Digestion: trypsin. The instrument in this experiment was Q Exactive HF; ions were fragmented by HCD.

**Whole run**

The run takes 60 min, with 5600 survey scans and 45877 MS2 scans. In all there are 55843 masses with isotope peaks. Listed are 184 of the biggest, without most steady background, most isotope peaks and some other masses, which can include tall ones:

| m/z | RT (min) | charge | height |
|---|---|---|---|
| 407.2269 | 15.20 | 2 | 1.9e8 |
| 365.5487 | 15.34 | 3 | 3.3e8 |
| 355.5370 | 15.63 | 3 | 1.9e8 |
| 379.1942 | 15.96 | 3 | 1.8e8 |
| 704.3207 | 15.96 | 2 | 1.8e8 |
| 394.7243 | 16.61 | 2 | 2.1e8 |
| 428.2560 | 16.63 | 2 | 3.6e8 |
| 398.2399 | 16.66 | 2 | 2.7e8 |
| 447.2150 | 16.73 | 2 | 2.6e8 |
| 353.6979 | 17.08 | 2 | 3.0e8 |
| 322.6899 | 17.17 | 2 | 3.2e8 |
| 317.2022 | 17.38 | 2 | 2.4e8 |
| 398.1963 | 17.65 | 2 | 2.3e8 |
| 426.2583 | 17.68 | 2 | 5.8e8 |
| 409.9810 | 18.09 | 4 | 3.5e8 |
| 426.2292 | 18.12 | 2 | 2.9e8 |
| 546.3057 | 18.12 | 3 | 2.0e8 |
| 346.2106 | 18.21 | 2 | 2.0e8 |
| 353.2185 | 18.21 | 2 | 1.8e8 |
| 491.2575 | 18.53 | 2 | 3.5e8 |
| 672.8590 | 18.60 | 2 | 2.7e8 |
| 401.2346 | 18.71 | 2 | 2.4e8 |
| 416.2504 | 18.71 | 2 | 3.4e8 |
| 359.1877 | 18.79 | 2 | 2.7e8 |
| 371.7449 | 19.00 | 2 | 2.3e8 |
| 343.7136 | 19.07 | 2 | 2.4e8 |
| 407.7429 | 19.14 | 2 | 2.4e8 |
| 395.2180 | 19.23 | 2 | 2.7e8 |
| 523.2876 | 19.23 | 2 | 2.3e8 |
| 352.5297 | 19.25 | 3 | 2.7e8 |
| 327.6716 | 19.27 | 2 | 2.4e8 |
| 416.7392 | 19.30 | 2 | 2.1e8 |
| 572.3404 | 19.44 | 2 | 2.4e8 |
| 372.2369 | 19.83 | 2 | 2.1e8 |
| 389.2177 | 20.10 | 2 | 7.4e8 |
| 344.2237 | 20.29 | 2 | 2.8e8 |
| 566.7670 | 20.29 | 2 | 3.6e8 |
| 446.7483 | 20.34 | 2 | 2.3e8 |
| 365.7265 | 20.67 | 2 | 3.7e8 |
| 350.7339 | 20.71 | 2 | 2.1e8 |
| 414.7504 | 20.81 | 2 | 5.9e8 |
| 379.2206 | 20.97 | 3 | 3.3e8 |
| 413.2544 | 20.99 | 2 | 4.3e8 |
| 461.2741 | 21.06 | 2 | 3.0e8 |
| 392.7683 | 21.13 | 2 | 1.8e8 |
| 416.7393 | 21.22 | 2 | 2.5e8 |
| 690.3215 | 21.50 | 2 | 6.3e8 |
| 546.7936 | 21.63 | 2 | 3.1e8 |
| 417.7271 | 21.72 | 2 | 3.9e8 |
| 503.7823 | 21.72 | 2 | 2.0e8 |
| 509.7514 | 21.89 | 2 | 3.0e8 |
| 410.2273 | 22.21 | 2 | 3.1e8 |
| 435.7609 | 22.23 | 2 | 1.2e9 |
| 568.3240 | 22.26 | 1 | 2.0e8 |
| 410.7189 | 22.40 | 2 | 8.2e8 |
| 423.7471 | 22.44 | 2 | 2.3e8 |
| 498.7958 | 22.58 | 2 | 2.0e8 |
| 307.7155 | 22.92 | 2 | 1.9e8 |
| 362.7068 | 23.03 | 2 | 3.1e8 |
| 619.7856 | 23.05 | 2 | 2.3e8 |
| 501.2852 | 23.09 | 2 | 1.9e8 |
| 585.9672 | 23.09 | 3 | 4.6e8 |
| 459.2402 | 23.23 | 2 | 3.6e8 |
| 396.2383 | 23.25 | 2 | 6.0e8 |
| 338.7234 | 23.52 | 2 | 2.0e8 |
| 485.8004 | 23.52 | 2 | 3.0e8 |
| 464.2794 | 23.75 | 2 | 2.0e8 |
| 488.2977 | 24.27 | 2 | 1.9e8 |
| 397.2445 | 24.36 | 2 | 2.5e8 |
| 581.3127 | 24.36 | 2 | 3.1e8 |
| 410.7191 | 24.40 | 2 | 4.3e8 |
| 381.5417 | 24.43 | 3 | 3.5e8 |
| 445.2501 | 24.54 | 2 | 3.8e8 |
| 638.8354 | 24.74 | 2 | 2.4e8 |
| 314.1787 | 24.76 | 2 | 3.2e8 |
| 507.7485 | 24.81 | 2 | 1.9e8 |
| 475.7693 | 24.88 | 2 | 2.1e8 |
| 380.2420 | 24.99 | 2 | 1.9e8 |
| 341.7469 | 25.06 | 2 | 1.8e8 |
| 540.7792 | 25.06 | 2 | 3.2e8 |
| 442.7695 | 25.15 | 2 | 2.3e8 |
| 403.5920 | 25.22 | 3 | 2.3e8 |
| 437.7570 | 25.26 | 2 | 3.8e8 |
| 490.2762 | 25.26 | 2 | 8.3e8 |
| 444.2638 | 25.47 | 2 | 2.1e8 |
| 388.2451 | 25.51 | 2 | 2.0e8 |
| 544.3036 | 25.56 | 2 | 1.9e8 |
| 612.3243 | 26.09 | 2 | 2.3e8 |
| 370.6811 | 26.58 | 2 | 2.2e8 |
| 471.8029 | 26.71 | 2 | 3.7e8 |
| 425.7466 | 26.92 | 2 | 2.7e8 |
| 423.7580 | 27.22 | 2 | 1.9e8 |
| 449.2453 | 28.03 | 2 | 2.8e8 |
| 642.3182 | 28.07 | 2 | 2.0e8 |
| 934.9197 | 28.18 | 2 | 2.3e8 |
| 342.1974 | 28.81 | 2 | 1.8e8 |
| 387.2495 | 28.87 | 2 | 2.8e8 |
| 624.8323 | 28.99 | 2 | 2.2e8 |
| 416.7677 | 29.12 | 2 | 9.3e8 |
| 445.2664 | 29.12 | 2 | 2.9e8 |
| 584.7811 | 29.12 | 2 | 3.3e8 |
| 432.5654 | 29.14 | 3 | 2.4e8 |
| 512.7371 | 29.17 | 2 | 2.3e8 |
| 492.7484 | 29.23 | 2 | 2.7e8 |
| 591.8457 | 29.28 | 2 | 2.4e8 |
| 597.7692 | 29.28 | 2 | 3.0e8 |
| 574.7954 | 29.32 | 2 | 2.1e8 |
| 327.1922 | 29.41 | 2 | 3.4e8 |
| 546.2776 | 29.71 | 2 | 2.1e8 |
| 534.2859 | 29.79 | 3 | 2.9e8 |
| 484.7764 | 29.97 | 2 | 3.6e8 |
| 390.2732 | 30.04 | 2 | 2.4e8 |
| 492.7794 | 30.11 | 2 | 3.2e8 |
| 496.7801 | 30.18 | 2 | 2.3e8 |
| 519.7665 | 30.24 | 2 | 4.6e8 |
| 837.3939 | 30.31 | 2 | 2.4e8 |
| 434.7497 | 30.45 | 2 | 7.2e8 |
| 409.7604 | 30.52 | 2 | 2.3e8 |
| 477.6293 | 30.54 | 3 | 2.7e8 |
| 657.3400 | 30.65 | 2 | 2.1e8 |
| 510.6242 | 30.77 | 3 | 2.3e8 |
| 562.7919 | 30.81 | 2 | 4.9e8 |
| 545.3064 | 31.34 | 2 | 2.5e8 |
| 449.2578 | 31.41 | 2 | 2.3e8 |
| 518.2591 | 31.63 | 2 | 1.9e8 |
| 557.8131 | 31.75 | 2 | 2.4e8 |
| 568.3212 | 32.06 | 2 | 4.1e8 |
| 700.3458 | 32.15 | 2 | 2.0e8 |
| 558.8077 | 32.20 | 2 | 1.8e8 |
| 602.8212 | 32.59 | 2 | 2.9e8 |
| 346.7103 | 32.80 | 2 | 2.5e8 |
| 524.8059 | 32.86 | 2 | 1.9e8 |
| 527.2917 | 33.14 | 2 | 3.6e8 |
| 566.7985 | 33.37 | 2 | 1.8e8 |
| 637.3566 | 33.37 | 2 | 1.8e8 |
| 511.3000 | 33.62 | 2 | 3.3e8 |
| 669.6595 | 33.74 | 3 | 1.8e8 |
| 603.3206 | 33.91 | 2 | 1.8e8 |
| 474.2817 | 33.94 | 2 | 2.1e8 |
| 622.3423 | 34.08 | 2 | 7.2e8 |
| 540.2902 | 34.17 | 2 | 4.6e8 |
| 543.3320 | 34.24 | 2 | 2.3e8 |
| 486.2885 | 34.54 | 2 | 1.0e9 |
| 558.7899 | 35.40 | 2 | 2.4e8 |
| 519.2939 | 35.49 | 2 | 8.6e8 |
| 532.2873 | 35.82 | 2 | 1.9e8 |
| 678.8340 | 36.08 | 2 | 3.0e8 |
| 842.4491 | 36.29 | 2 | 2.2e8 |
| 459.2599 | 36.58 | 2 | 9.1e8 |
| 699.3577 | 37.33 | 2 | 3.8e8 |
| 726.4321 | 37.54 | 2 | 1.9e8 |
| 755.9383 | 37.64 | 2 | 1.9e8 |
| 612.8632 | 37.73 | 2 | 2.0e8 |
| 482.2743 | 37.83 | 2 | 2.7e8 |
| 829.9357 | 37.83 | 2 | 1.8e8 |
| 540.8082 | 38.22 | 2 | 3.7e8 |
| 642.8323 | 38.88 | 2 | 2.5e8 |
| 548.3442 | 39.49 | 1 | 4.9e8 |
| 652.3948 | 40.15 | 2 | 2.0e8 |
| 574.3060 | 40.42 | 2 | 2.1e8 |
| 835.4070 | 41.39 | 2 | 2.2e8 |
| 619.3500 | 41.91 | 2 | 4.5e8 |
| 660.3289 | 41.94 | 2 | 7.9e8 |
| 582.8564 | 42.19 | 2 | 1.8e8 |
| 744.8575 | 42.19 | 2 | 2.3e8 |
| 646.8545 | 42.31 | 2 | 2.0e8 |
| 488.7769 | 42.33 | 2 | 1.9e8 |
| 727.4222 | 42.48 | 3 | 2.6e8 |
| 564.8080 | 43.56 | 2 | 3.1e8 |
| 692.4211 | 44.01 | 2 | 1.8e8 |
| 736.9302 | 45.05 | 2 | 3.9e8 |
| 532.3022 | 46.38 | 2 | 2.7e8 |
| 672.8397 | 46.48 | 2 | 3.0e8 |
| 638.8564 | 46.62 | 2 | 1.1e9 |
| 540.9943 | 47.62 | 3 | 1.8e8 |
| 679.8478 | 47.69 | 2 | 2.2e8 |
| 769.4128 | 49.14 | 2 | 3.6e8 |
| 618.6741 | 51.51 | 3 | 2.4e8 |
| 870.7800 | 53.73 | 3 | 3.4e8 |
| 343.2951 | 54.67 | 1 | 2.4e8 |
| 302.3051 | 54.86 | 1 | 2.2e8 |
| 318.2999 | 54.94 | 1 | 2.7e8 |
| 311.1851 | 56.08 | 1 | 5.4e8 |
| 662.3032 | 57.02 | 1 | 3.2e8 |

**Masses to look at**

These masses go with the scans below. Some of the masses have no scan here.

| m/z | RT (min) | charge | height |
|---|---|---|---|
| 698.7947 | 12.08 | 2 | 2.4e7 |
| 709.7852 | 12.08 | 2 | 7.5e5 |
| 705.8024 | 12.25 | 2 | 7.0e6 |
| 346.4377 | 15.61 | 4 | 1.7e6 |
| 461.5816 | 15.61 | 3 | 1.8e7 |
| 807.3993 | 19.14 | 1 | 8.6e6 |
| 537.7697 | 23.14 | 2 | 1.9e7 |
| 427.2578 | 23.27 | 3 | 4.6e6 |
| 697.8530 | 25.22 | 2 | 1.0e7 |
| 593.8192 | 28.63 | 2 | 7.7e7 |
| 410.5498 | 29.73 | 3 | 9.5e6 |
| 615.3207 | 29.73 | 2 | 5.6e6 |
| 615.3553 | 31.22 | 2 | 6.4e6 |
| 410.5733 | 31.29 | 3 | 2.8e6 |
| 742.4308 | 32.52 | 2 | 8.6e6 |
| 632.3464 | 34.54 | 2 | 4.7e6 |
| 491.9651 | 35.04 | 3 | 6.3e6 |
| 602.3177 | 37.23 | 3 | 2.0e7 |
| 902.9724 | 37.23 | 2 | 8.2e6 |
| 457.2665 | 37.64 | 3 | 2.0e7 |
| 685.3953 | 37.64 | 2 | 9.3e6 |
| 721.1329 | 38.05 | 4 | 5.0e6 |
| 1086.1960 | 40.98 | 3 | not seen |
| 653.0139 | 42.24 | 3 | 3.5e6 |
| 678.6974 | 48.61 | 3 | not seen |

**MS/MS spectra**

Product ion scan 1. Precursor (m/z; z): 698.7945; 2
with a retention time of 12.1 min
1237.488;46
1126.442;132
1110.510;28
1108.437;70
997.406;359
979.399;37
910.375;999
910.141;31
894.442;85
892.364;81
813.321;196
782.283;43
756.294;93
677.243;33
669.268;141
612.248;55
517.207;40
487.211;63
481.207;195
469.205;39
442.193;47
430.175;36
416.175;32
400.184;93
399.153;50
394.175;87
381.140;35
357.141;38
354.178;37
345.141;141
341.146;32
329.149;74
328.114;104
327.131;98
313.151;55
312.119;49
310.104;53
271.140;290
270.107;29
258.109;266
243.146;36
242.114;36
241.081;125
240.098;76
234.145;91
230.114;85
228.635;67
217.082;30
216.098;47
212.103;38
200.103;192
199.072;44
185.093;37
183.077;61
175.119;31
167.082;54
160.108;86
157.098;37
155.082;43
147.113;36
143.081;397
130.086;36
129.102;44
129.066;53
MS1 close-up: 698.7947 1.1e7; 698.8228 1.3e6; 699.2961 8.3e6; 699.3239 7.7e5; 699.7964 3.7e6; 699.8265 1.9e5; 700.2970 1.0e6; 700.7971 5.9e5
Fragment matches:
910.375 y9+
143.081 b2+
997.406 y10+
271.140 b3+
258.109 int QE
813.321 y8+
481.207 y4+
200.103 int AQ
669.268 y6+
345.141 int QES
1126.442 y11+
327.131 int QES-H2O
756.294 y7+
400.184 b4+
234.145 y2+
394.175 y3+
230.114 int QE-CO
892.364 y9-H2O+
240.098 int QE-H2O
1108.437 y11-H2O+
487.211 b5+
612.248 y5+
167.082 int SP-H2O
442.193 int QESP
1237.488 y12-NH3+
129.102 y1-H2O+
199.072 int ES-H2O
155.082 int PG
517.207 int PGSGMS
469.205 b5-H2O+
157.098 int SP-CO
185.093 int SP
979.399 y10-H2O+
147.113 y1+
242.114 int SPG
430.175 int PGSGM
243.146 a3+
130.086 y1-NH3+
416.175 int AQES
217.082 int ES
Putative peptide: AAQESPGSGMSC[Carbamidomethyl]SK, 0.99

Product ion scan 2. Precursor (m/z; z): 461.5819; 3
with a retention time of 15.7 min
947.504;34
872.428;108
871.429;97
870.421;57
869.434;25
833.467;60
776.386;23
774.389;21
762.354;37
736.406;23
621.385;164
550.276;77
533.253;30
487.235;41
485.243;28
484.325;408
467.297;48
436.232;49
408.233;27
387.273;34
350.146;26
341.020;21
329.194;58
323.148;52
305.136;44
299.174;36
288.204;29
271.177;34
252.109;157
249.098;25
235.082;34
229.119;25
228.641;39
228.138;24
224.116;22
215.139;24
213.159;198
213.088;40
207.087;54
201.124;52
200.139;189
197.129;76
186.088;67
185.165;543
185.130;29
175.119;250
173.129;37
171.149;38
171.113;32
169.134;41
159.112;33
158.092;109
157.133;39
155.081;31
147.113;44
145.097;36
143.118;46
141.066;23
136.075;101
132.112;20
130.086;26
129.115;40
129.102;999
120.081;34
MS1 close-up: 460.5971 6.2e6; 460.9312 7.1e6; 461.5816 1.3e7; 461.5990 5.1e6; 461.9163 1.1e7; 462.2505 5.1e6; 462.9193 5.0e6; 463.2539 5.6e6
Fragment matches:
484.325 y4+
175.119 y1+
621.385 y5+
252.109 b2+
158.092 y1-NH3+
550.276 b5+
833.467 y7+
323.148 b3+
436.232 b4+
467.297 y4-NH3+
305.136 b3-H2O+
129.115 R immonium
762.354 b7+
299.174 int NAL
271.177 y2-NH3+
235.082 b2-NH3+
387.273 y3+
947.504 y8+
533.253 b5-NH3+
288.204 y2+
408.233 y7-H2O++
350.146 int PDH
736.406 y6+
224.116 a2+
Putative peptide: HNALNPDHPVIR, 0.99

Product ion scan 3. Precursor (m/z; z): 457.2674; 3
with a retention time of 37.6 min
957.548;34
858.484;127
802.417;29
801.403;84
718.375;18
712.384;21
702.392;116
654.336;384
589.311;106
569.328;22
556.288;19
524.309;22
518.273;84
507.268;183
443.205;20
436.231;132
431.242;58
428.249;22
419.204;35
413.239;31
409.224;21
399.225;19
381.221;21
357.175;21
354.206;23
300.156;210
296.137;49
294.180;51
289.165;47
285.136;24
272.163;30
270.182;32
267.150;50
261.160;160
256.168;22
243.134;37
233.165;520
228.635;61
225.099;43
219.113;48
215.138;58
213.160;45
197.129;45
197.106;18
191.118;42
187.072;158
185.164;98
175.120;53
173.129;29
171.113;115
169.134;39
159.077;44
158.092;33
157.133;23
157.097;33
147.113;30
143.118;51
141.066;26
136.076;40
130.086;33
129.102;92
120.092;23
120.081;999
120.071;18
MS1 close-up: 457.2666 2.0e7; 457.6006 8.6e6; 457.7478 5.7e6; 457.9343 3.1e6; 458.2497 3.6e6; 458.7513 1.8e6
Fragment matches:
120.081 F immonium
300.156 b3+
187.072 int GE
858.484 y8+
702.392 y6+
171.113 b2+
589.311 y5+
185.164 int LV-CO
129.102 y1-H2O+
518.273 y4+
431.242 y3+
215.138 int EL-CO
294.180 y2+
143.118 a2+
296.137 int ASH
213.160 int LV
159.077 int AS
225.099 int SH
243.134 int EL
957.548 y9+
157.097 int VG
130.086 y1-NH3+
270.182 int LVG
413.239 b4+
272.163 a3+
147.113 y1+
141.066 int AS-H2O
285.136 int HF
569.328 b6+
443.205 int ASHF
399.225 int GELV
Putative peptide: IGELVGVLASHFK, 0.99
Likely interfering peptide: LFFAFGGR/2 at m/z 457.75, with y1+ 175.120, b2+ 261.160, y4+ 436.231, y5+ 507.268, y6+ 654.336, y7+ 801.403

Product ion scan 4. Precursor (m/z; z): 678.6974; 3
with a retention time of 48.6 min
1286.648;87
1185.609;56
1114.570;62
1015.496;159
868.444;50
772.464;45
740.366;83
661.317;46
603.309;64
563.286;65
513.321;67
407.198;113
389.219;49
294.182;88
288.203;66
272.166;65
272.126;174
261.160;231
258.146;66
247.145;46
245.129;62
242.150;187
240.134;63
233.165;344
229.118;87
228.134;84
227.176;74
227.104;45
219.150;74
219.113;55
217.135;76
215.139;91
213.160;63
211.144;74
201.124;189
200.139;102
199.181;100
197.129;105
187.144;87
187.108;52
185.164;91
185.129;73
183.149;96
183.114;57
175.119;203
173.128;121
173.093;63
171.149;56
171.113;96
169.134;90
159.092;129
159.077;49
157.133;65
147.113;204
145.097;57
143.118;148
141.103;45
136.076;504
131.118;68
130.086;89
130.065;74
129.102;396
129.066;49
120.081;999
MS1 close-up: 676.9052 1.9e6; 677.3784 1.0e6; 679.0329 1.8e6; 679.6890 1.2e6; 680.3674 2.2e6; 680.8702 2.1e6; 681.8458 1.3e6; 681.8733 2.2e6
Fragment matches:
120.081 F immonium
233.165 a2+
261.160 b2+
175.119 y1+
1015.496 y8+
1286.648 y11+
740.366 y6+
288.203 y2+
603.309 y5+
1114.570 y9+
1185.609 y10+
389.219 int FLQ
Putative peptide: LFLQFVTAVFQHGEELR, 0.98

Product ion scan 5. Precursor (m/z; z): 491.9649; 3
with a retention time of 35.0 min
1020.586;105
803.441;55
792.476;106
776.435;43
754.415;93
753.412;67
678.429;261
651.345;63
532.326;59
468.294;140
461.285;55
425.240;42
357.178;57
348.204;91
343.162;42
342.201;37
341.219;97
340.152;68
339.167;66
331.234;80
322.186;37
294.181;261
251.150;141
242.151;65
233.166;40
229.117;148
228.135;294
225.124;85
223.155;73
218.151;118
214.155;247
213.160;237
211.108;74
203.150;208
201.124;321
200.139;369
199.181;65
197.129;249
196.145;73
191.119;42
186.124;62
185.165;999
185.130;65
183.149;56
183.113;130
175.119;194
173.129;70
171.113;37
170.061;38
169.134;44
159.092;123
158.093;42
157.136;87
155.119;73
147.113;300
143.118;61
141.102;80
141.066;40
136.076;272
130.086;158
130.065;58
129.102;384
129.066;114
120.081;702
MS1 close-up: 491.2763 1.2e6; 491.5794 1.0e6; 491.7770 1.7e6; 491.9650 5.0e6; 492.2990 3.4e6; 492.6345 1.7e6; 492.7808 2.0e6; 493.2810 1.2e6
Fragment matches:
120.081 F immonium
129.102 y1-H2O+
200.139 a2+
147.113 y1+
228.135 b2+
678.429 y5+
294.181 y2+
130.086 y1-NH3+
792.476 y6+
1020.586 b9-H2O+
341.219 b3+
211.108 b2-NH3+
532.326 y4-H2O+
342.201 int IDI
Putative peptide: QVIDILNKNK[Methyl]FK, 0.75; else QVIDILNK[Methyl]NKFK, 0.10

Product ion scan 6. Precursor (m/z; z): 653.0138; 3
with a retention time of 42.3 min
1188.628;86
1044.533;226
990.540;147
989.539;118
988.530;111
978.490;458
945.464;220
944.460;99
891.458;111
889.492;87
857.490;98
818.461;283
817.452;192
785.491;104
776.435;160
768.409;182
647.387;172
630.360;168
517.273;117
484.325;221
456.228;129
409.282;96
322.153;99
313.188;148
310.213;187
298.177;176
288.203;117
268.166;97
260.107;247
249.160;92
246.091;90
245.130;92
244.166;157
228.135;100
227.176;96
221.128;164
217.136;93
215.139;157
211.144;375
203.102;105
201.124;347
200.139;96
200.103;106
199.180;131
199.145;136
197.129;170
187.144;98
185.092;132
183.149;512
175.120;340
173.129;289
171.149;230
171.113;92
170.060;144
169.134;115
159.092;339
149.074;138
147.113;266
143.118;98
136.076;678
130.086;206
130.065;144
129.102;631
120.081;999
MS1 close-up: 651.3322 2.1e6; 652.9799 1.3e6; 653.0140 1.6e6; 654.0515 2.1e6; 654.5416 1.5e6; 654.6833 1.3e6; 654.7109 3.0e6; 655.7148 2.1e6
Fragment matches:
136.076 Y immonium
978.490 y8+
175.120 y1+
484.325 y4+
310.213 int PLV
768.409 b7+
298.177 int PLS
647.387 y5+
630.360 y5-NH3+
776.435 y6+
313.188 b3+
456.228 int PIMN
891.458 y7+
200.103 b2+
1188.628 y10+
Putative peptide: QAIPIMNPLSDEYPLVR with an M+1 precursor, 0.98

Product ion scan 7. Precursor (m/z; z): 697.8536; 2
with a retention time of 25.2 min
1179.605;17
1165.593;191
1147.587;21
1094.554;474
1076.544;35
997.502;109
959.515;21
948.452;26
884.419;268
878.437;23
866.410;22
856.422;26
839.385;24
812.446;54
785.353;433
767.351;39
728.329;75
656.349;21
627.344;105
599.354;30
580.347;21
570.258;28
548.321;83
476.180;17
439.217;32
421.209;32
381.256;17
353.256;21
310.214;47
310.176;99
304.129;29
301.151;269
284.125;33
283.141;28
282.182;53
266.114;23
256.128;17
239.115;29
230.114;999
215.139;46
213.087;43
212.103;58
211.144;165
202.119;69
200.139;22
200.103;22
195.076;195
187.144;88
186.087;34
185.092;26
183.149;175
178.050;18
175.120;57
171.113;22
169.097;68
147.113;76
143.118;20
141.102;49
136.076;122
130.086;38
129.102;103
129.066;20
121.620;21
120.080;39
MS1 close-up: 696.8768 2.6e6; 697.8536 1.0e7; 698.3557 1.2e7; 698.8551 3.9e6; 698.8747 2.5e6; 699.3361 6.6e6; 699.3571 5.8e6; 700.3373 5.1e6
Fragment matches:
230.114 b2+
1094.554 y10+
785.353 y7+
301.151 b3+
884.419 y8+
1165.593 y11+
183.149 int PL-CO
211.144 int PL
136.076 Y immonium
997.502 y9+
129.102 y1-H2O+
310.176 y2+
147.113 y1+
728.329 y6+
202.119 a2+
169.097 int AP
212.103 b2-H2O+
282.182 int APL
141.102 int AP-CO
310.214 int PLV
213.087 b2-NH3+
130.086 y1-NH3+
1076.544 y10-H2O+
284.125 b3-NH3+
439.217 y3+
421.209 y3-H2O+
570.258 y4+
283.141 b3-H2O+
866.410 y8-H2O+
200.103 int QA
1147.587 y11-H2O+
Putative peptide: TQAPLVGTGMEYK, 0.99

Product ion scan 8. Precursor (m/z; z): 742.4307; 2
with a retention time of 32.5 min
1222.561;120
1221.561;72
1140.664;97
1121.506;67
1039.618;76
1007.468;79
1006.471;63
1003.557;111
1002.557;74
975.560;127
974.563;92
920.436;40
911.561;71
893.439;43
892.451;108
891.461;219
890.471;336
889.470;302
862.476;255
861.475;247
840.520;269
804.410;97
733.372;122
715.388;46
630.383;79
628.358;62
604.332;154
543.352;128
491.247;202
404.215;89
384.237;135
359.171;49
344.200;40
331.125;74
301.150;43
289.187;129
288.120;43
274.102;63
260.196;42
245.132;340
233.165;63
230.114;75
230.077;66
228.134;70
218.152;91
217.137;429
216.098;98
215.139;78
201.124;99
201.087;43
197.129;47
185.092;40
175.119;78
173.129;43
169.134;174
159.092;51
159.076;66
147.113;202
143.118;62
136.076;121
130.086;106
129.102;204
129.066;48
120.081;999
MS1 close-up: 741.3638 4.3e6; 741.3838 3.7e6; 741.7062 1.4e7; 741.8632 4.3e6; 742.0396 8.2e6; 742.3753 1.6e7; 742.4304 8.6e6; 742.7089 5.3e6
Fragment matches:
217.137 a2+
245.132 b2+
840.520 y8+
129.102 y1-H2O+
147.113 y1+
543.352 y5+
130.086 y1-NH3+
1140.664 y12+
630.383 y6+
1039.618 y11+
230.114 int TGA
911.561 y9+
301.150 int TGAA
260.196 y2+
344.200 b3+
Putative peptide: IMVTGAAPISPSVLK, 0.99

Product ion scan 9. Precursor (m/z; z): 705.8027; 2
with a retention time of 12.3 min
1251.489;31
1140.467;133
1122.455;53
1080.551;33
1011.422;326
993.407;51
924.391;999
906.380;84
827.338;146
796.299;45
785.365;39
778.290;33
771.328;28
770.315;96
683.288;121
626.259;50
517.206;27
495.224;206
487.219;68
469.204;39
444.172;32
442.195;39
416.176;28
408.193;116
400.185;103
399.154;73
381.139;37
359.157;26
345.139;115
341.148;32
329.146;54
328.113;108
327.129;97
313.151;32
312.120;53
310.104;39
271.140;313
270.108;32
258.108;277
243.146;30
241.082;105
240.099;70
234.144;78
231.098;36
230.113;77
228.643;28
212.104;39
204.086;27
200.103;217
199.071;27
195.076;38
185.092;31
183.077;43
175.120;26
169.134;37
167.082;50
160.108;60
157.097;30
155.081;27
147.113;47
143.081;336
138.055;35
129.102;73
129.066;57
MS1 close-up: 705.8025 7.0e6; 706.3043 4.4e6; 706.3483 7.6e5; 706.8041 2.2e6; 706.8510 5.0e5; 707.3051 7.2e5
Against scan 1, the neutral mass is about 14.02 Da heavier. Recurring here: scan 1's b2+, b3+, b4+, b5+, y1+ and y2+. Shifted by that mass: scan 1's y3+ to 408.193, y4+ to 495.224, y5+ to 626.259, y6+ to 683.288, y7+ to 770.315.
Fragment matches:
924.391 y9+
143.081 b2+
1011.422 y10+
271.140 b3+
258.108 int QE
200.103 int AQ
495.224 y4+
827.338 y8+
1140.467 y11+
683.288 y6+
408.193 y3+
345.139 int QES
400.185 b4+
327.129 int QES-H2O
770.315 y7+
906.380 y9-H2O+
234.144 y2+
230.113 int QE-CO
129.102 y1-H2O+
240.099 int QE-H2O
487.219 b5+
329.146 int AQE
1122.455 y11-H2O+
993.407 y10-H2O+
167.082 int SP-H2O
626.259 y5+
147.113 y1+
442.195 int QESP
469.204 b5-H2O+
1251.489 y12-NH3+
185.092 int SP
157.097 int SP-CO
243.146 a3+
416.176 int AQES
517.206 int PGSGMS
155.081 int PG
Putative peptide: AAQESPGSGMSC[Propionamide]SK, 0.90

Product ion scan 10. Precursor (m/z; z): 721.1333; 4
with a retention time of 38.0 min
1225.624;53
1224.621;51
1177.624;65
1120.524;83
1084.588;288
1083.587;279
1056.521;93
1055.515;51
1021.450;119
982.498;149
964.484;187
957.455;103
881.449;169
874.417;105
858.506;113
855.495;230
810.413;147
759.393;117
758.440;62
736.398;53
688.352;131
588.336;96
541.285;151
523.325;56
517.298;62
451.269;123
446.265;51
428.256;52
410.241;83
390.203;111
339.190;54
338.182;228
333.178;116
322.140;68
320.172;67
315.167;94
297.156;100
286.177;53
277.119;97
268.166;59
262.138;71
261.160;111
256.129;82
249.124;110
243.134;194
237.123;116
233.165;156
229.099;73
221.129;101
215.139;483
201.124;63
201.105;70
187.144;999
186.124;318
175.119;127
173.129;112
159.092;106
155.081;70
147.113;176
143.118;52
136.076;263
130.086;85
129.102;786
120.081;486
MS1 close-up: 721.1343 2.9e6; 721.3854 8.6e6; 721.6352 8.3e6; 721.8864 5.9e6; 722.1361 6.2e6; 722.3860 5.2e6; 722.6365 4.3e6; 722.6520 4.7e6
Fragment matches:
129.102 y1-H2O+
120.081 F immonium
1084.588 y22-H2O++
1083.587 y11+
855.495 y9+
338.182 b3+
964.484 b11-H2O+
147.113 y1+
881.449 b10+
982.498 b11+
810.413 b9+
451.269 b4+
333.178 y3+
173.129 a2+
390.203 int LEF
588.336 y6+
315.167 y3-H2O+
130.086 y1-NH3+
410.241 int PGIAA
262.138 y2+
201.124 b2+
517.298 y5+
758.440 y8+
268.166 int PGI
523.325 int PGIAAI
286.177 int ATL
1225.624 b13+ isotope
428.256 y9++
446.265 y4+
1224.621 b13+
Putative peptide: ISHISTGGGATLEFLEGKPMPGIAAIADK, 0.99

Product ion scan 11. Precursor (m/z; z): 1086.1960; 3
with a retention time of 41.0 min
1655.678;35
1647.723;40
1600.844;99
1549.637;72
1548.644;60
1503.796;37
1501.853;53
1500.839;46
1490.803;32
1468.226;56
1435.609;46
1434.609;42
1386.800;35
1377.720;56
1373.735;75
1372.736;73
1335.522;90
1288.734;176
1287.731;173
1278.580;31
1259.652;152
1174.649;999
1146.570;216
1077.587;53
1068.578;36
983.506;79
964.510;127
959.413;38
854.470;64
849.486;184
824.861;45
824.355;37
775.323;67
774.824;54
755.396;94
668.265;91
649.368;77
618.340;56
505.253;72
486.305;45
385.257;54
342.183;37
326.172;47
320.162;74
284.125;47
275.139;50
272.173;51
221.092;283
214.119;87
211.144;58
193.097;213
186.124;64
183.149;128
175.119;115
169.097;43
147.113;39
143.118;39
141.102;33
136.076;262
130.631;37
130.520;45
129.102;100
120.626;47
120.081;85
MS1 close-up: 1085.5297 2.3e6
Fragment matches:
1174.649 y10+
221.092 b2+
136.076 Y immonium
193.097 a2+
849.486 y7+
1288.734 y11+ isotope
1287.731 y11+
183.149 int IP-CO
964.510 y8+
175.119 y1+
214.119 int VN
120.081 F immonium
649.368 y5+
320.162 b3+
186.124 int VN-CO
211.144 int IP
1468.226 y25++
385.257 y3+
1501.853 y13+ isotope
1077.587 y9+
326.172 int PID
284.125 int PAD
1500.839 y13+
486.305 y4+
169.097 int PA
1386.800 y12+
1655.678 b14+
141.102 int PA-CO
Putative peptide: GYVPADEN[Deamidated]REFC[Carbamidomethyl]TDVNVIPIDSIYTPIR with an M+2 precursor, 0.45; else GYVPADENREFC[Carbamidomethyl]TDVN[Deamidated]VIPIDSIYTPIR with an M+2 precursor, 0.40

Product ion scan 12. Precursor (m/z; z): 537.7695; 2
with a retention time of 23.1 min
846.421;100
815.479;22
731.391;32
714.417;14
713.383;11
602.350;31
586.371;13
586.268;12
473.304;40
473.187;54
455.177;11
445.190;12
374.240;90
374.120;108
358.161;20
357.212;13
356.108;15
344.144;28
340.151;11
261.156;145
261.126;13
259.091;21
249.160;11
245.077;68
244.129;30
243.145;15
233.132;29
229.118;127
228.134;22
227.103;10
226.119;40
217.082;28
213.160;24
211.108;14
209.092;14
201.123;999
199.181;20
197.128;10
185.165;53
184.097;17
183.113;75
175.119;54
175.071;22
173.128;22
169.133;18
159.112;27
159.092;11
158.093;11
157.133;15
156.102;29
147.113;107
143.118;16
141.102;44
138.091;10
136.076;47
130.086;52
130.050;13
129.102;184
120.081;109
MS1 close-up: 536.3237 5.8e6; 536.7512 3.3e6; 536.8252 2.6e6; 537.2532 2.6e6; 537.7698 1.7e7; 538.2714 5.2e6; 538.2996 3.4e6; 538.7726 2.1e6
Fragment matches:
201.123 a2+
129.102 y1-H2O+
261.156 y2+
229.118 b2+
374.120 int DEE
147.113 y1+
846.421 y7+
374.240 y3+
245.077 int DE
473.187 b4+
185.165 int VL-CO
130.086 y1-NH3+
473.304 y4+
731.391 y6+
602.350 y5+
244.129 y2-NH3+
344.144 b3+
217.082 int DE-CO
213.160 int VL
228.134 int LN
259.091 int EE
358.161 int LDE
356.108 int DEE-H2O
243.145 y2-H2O+
211.108 b2-H2O+
357.212 y3-NH3+
445.190 a4+
340.151 int LDE-H2O
455.177 b4-H2O+
713.383 y6-H2O+
Putative peptide: DLDEEVLNK, 0.99

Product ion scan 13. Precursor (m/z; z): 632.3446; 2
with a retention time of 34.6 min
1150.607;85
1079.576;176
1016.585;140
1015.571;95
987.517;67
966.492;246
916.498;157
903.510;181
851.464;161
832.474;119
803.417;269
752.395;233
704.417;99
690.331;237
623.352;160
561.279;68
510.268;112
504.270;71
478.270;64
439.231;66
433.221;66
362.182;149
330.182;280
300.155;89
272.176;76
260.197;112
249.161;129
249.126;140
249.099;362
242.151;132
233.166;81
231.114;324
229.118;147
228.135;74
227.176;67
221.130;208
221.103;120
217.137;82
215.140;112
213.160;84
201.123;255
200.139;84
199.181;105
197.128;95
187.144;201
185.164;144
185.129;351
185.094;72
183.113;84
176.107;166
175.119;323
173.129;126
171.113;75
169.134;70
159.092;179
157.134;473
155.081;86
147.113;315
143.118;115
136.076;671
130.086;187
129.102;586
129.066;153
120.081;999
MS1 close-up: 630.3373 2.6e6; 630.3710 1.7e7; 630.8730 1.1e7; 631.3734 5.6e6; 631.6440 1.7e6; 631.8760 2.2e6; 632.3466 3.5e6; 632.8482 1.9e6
Fragment matches:
120.081 F immonium
129.102 y1-H2O+
231.114 b2-H2O+
147.113 y1+
330.182 b3-H2O+
803.417 y7+
690.331 y6+
221.130 a2+
130.086 y1-NH3+
916.498 y8+
249.126 b2+
260.197 y2+
1015.571 y9+
300.155 int LGE
504.270 y4+
Putative peptide: FTVILGEDELK, 0.99

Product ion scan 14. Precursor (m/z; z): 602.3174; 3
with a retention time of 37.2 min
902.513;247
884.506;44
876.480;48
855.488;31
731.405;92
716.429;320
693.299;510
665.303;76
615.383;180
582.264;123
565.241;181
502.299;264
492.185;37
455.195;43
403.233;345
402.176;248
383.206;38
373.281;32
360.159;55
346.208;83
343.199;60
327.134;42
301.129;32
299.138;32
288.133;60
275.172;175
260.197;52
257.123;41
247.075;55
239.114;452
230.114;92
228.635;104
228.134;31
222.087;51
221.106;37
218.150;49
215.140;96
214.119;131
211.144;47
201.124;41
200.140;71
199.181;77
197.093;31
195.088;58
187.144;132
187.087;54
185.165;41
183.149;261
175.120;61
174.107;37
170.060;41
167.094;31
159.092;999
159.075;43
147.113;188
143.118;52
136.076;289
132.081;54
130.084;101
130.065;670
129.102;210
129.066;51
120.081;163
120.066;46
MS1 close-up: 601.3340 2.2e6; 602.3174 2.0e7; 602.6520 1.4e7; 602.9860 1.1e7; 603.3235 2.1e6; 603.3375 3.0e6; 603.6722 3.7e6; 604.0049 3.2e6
Fragment matches:
159.092 W immonium
693.299 b5+
239.114 b2+
403.233 y5+
716.429 y8+
136.076 Y immonium
502.299 y6+
183.149 int PL-CO
402.176 b3+
902.513 y9+
129.102 y1-H2O+
147.113 y1+
565.241 b4+
615.383 y7+
275.172 y3+
187.144 int TL-CO
130.084 y1-NH3+
215.140 int TL
346.208 y4+
665.303 a5+
200.140 y2-H2O+
288.133 int WT
129.066 int GA
218.150 y2+
211.144 int PL
884.506 y9-H2O+
455.195 int YYQ
327.134 int YY
201.124 y2-NH3+
257.123 int GAGA
221.106 b2-H2O+
301.129 int HY
299.138 int YY-CO
228.134 int VGA
Putative peptide: THYYQPLWTLVGAGAK, 0.99

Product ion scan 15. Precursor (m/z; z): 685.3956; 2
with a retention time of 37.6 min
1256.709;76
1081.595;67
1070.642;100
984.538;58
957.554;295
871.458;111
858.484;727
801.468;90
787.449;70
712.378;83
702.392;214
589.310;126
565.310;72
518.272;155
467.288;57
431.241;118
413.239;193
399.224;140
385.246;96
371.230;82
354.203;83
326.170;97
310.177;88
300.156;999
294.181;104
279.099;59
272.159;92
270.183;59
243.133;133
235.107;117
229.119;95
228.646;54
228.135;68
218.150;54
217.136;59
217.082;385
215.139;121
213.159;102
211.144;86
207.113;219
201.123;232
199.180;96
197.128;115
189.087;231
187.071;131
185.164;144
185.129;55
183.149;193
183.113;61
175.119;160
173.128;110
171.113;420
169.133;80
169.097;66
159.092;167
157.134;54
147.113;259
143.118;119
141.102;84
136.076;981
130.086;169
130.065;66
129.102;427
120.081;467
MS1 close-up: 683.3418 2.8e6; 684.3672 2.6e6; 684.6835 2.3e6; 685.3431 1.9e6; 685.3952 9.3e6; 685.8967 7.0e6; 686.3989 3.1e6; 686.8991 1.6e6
Same neutral mass as scan 3, at another charge and at about the same time. Recurring here: scan 3's y1+, y2+, y3+, y4+, y5+, y6+, y8+ and y9+.
Fragment matches:
300.156 b3+
858.484 y8+
120.081 F immonium
129.102 y1-H2O+
171.113 b2+
957.554 y9+
147.113 y1+
702.392 y6+
413.239 b4+
130.086 y1-NH3+
518.272 y4+
185.164 int LV-CO
399.224 int GELV
243.133 int EL
187.071 int GE
589.310 y5+
215.139 int EL-CO
143.118 a2+
431.241 y3+
294.181 y2+
213.159 int LV
1070.642 y10+
385.246 a4+
272.159 a3+
801.468 y7+
371.230 int VLAS
1256.709 y12+
270.183 int LVG
185.129 int LA
157.134 int LA-CO
Putative peptide: IGELVGVLASHFK, 0.99

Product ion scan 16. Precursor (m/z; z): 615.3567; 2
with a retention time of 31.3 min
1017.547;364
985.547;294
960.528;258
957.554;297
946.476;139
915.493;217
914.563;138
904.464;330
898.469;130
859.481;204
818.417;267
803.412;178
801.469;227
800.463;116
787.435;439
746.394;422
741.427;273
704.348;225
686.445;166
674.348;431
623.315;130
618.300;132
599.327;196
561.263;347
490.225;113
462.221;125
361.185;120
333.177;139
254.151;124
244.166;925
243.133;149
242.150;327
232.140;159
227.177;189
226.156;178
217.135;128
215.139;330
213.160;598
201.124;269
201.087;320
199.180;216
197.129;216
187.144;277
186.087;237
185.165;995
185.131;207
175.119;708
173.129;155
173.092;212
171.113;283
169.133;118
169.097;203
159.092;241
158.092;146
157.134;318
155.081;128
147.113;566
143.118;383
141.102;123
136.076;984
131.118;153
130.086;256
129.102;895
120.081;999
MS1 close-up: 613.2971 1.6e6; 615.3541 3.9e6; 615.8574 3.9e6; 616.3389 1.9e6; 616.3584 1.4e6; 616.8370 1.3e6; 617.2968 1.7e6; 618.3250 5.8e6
Fragment matches:
185.165 a2+
129.102 y1-H2O+
213.160 b2+
147.113 y1+
1017.547 y9+
904.464 y8+
130.086 y1-NH3+
704.348 y6+
803.412 y7+
333.177 y3+
462.221 y4+
Putative peptide: IVITVLEEGEK, 0.90

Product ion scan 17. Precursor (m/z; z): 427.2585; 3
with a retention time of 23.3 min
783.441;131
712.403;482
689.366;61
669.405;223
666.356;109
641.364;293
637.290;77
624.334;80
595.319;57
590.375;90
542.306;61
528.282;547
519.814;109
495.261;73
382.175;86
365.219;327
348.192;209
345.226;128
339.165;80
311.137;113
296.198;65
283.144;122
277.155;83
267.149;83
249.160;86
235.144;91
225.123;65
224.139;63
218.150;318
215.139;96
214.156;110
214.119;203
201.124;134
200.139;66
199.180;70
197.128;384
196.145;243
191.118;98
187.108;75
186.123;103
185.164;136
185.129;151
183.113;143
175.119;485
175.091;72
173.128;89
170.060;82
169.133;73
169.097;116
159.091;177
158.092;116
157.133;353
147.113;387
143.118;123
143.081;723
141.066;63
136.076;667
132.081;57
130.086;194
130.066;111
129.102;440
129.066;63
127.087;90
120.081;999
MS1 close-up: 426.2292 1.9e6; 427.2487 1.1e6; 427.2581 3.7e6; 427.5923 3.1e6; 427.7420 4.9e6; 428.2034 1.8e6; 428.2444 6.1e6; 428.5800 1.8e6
Fragment matches:
175.119 y1+
669.405 y6+
345.226 y3+
158.092 y1-NH3+
214.156 a2+
519.814 y9++
339.165 b3-NH3+
225.123 b2-NH3+
224.139 b2-H2O+
Putative peptide: QLNVRPNIGIR, 0.90

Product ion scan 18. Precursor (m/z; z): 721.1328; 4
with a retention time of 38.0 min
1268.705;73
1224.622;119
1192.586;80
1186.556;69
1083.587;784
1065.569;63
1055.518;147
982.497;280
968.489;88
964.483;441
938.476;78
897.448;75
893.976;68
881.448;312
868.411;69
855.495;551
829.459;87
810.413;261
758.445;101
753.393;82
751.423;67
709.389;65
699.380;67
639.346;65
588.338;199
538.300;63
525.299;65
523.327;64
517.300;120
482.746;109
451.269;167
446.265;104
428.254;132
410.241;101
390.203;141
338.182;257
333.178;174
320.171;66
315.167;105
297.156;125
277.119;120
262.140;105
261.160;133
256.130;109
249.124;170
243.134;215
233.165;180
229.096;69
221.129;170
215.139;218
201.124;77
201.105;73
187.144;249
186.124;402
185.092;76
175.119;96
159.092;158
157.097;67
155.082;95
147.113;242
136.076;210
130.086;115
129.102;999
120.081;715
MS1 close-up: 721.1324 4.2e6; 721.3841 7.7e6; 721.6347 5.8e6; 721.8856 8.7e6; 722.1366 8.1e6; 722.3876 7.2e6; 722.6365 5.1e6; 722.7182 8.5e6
The same precursor as scan 10 and at about the same time. Shared peaks include that scan's y3+, y4+, y5+, y6+, y8+, y9+, y9++ and y11+.
Fragment matches:
129.102 y1-H2O+
1083.587 y11+
120.081 F immonium
855.495 y9+
964.483 b11-H2O+
186.124 int GK
881.448 b10+
982.497 b11+
810.413 b9+
338.182 b3+
187.144 int TL-CO
147.113 y1+
215.139 int TL
243.134 int LE
588.338 y6+
233.165 int FL-CO
333.178 y3+
249.124 int EF-CO
451.269 b4+
390.203 int LEF
261.160 int FL
428.254 y9++
277.119 int EF
517.300 y5+
1224.622 b13+
130.086 y1-NH3+
482.746 b11-H2O++
262.140 y2+
315.167 y3-H2O+
446.265 y4+
758.445 y8+
410.241 int PGIAA
155.082 int PG
829.459 y16++
753.393 b8+
201.124 b2+
1268.705 y13+
893.976 y17++
699.380 y14++
320.171 b6++
639.346 b6+
523.327 int PGIAAI
538.300 b5+
1065.569 y11-H2O+
Putative peptide: ISHISTGGGATLEFLEGKPMPGIAAIADK, 0.99

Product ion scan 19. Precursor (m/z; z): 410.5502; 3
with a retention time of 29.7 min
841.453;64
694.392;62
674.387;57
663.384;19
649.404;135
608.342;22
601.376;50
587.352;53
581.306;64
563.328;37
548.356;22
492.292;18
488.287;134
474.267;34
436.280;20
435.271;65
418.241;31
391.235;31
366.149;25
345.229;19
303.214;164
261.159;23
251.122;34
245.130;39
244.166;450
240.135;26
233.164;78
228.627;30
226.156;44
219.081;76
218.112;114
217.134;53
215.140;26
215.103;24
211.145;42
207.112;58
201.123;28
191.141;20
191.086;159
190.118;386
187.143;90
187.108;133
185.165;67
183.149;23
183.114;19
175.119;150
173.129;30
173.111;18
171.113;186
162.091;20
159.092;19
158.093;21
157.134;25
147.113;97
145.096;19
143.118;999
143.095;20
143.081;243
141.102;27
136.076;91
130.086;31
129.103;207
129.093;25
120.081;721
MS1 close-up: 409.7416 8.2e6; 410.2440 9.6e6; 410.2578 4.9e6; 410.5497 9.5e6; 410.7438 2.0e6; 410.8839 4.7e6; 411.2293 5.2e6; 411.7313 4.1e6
Fragment matches:
143.118 a2+
120.081 F immonium
171.113 b2+
303.214 y2+
191.086 int SM-CO
175.119 y1+
136.076 Y immonium
233.164 int FI-CO
219.081 int SM
581.306 y4+
841.453 y6+
694.392 y5+
418.241 y3+
173.129 int LS-CO
201.123 int LS
240.135 b3-H2O+
366.149 int SMF
261.159 int FI
158.093 y1-NH3+
183.114 int LS-H2O
Putative peptide: GLSMFIYDKR, 0.99

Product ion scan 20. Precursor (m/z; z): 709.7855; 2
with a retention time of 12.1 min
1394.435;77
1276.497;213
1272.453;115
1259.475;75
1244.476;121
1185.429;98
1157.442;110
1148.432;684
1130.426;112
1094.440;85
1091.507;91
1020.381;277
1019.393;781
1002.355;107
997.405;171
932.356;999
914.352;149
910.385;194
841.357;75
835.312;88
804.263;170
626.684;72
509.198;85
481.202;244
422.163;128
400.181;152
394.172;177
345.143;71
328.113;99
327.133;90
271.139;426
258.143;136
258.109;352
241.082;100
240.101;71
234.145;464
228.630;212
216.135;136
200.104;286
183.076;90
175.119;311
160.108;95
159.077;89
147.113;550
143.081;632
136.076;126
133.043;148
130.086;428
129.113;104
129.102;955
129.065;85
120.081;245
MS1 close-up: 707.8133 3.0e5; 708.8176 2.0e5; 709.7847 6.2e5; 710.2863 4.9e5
Against scan 1, this peptide measures about 21.98 Da heavier. Recurring here: that scan's b2+, b3+, y1+, y2+, y3+, y4+, y9+ and y10+. Moved by the same mass: scan 1's b4+ to 422.163, b5+ to 509.198, y11+ to 1148.432.
Fragment matches:
129.102 y1-H2O+
1148.432 y11+
143.081 b2+
147.113 y1+
234.145 y2+
130.086 y1-NH3+
271.139 b3+
200.104 int AQ
481.202 y4+
1276.497 y12+
910.385 y9+
394.172 y3+
997.405 y10+
133.043 C(cam) immonium
216.135 y2-H2O+
422.163 b4+
1272.453 b13+
1130.426 y11-H2O+
1185.429 b12+
509.198 b5+
1259.475 y12-NH3+
Putative peptide: AAQESPGSGMSC[Carbamidomethyl]SK plus a sodium ion in place of a proton (+21.982 Da), site not determined, 0.90

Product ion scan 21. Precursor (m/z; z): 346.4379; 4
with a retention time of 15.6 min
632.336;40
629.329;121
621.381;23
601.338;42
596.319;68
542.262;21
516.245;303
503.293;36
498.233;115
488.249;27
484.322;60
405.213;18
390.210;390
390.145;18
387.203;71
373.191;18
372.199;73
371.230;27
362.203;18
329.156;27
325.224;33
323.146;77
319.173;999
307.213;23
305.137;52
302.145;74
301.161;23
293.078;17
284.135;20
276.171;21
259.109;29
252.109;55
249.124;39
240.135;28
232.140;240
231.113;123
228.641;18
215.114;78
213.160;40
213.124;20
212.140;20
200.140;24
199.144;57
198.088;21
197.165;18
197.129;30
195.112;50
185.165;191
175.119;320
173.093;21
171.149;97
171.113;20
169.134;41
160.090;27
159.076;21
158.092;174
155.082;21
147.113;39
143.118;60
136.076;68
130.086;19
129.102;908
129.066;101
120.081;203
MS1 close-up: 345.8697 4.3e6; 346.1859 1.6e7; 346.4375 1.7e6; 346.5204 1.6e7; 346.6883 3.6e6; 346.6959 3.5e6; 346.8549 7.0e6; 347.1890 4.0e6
The same neutral mass as scan 2, at another charge and at about the same time. Shared peaks include that scan's b2+, b3+, y1+, y4+ and y5+.
Fragment matches:
175.119 y1+
158.092 y1-NH3+
323.146 b3+
484.322 y4+
252.109 b2+
305.137 b3-H2O+
621.381 y5+
Putative peptide: HNALNPDHPVIR, 0.90

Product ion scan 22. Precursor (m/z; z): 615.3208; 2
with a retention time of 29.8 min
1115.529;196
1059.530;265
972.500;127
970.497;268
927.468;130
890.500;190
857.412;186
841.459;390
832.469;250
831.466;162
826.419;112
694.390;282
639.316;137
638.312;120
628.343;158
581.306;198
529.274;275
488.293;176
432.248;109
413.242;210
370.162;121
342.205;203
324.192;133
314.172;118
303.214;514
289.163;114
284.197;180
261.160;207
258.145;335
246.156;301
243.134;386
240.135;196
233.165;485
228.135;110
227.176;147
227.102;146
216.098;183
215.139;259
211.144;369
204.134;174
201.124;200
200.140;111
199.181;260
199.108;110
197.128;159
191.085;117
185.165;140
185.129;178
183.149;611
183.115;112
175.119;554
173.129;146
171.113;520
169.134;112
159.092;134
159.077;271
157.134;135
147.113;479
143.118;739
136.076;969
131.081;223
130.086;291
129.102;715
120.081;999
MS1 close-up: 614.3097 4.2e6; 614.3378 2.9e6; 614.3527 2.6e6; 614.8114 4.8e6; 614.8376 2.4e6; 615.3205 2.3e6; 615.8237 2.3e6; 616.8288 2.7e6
Same neutral mass as scan 19, in a different charge state and at about the same time. The peaks in common include that scan's b2+, y1+, y2+, y4+, y5+ and y6+.
Fragment matches:
120.081 F immonium
136.076 Y immonium
143.118 a2+
175.119 y1+
171.113 b2+
303.214 y2+
841.459 y6+
258.145 b3+
694.390 y5+
1059.530 y8+
581.306 y4+
240.135 b3-H2O+
972.500 y7+
Putative peptide: GLSMFIYDKR, 0.99

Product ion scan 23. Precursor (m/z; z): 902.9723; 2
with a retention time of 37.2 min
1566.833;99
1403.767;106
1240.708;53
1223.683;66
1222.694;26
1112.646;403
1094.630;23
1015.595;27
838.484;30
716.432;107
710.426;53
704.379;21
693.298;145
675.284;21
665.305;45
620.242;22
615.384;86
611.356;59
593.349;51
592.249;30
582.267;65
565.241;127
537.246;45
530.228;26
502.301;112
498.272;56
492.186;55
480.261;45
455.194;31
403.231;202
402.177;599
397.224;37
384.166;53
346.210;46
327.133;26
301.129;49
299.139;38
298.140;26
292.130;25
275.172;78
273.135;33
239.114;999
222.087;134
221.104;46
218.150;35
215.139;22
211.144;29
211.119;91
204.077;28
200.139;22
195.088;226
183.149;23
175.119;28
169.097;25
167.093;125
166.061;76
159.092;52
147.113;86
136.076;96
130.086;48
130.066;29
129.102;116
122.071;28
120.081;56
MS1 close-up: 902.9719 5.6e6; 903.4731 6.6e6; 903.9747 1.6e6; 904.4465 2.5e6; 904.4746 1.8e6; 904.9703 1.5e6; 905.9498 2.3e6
The same neutral mass as scan 14, at another charge and at about the same time. The peaks in common include scan 14's y1+, y2+, y3+, y4+, y5+, y6+, y7+ and y8+.
Fragment matches:
239.114 b2+
402.177 b3+
1112.646 y11+
403.231 y5+
693.298 b5+
565.241 b4+
129.102 y1-H2O+
502.301 y6+
716.432 y8+
1403.767 y13+
1566.833 y14+
136.076 Y immonium
211.119 a2+
615.384 y7+
147.113 y1+
275.172 y3+
1223.683 y12-NH3+
611.356 int PLWTL
498.272 int PLWT
1240.708 y12+
384.166 b3-H2O+
710.426 int PLWTLV
159.092 W immonium
301.129 int HY
130.086 y1-NH3+
221.104 b2-H2O+
346.210 y4+
537.246 a4+
665.305 a5+
299.139 int YY-CO
397.224 int PLW
218.150 y2+
273.135 int HY-CO
455.194 int YYQ
592.249 int HYYQ
211.144 int PL
1015.595 y10+
1222.694 y12-H2O+
327.133 int YY
292.130 int YQ
1094.630 y11-H2O+
183.149 int PL-CO
215.139 int TL
200.139 y2-H2O+
675.284 b5-H2O+
Putative peptide: THYYQPLWTLVGAGAK, 0.99

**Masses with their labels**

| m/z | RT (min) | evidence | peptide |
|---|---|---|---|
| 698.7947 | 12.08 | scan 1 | AAQESPGSGMSC[Carbamidomethyl]SK |
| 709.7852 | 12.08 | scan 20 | AAQESPGSGMSC[Carbamidomethyl]SK plus a sodium ion in place of a proton (+21.982 Da), site not determined |
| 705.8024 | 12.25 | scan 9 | AAQESPGSGMSC[Propionamide]SK |
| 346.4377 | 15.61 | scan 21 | HNALNPDHPVIR |
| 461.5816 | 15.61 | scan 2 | HNALNPDHPVIR |
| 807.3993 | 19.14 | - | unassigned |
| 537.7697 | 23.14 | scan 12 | DLDEEVLNK |
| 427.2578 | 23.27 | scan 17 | QLNVRPNIGIR |
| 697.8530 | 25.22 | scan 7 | TQAPLVGTGMEYK |
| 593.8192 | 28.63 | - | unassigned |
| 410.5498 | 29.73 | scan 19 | GLSMFIYDKR |
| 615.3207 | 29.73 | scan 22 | GLSMFIYDKR |
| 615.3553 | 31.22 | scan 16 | IVITVLEEGEK |
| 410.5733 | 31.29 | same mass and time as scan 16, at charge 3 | IVITVLEEGEK |
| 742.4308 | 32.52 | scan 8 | IMVTGAAPISPSVLK |
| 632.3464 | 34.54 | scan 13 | FTVILGEDELK |
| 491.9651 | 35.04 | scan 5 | QVIDILNKNK[Methyl]FK (site uncertain) |
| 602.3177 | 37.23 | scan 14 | THYYQPLWTLVGAGAK |
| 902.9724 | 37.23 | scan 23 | THYYQPLWTLVGAGAK |
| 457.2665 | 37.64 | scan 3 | IGELVGVLASHFK |
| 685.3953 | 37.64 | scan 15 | IGELVGVLASHFK |
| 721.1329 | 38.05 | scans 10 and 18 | ISHISTGGGATLEFLEGKPMPGIAAIADK |
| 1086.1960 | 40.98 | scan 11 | GYVPADEN[Deamidated]REFC[Carbamidomethyl]TDVNVIPIDSIYTPIR with an M+2 precursor (uncertain) |
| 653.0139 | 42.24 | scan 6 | QAIPIMNPLSDEYPLVR with an M+1 precursor |
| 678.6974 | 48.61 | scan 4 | LFLQFVTAVFQHGEELR |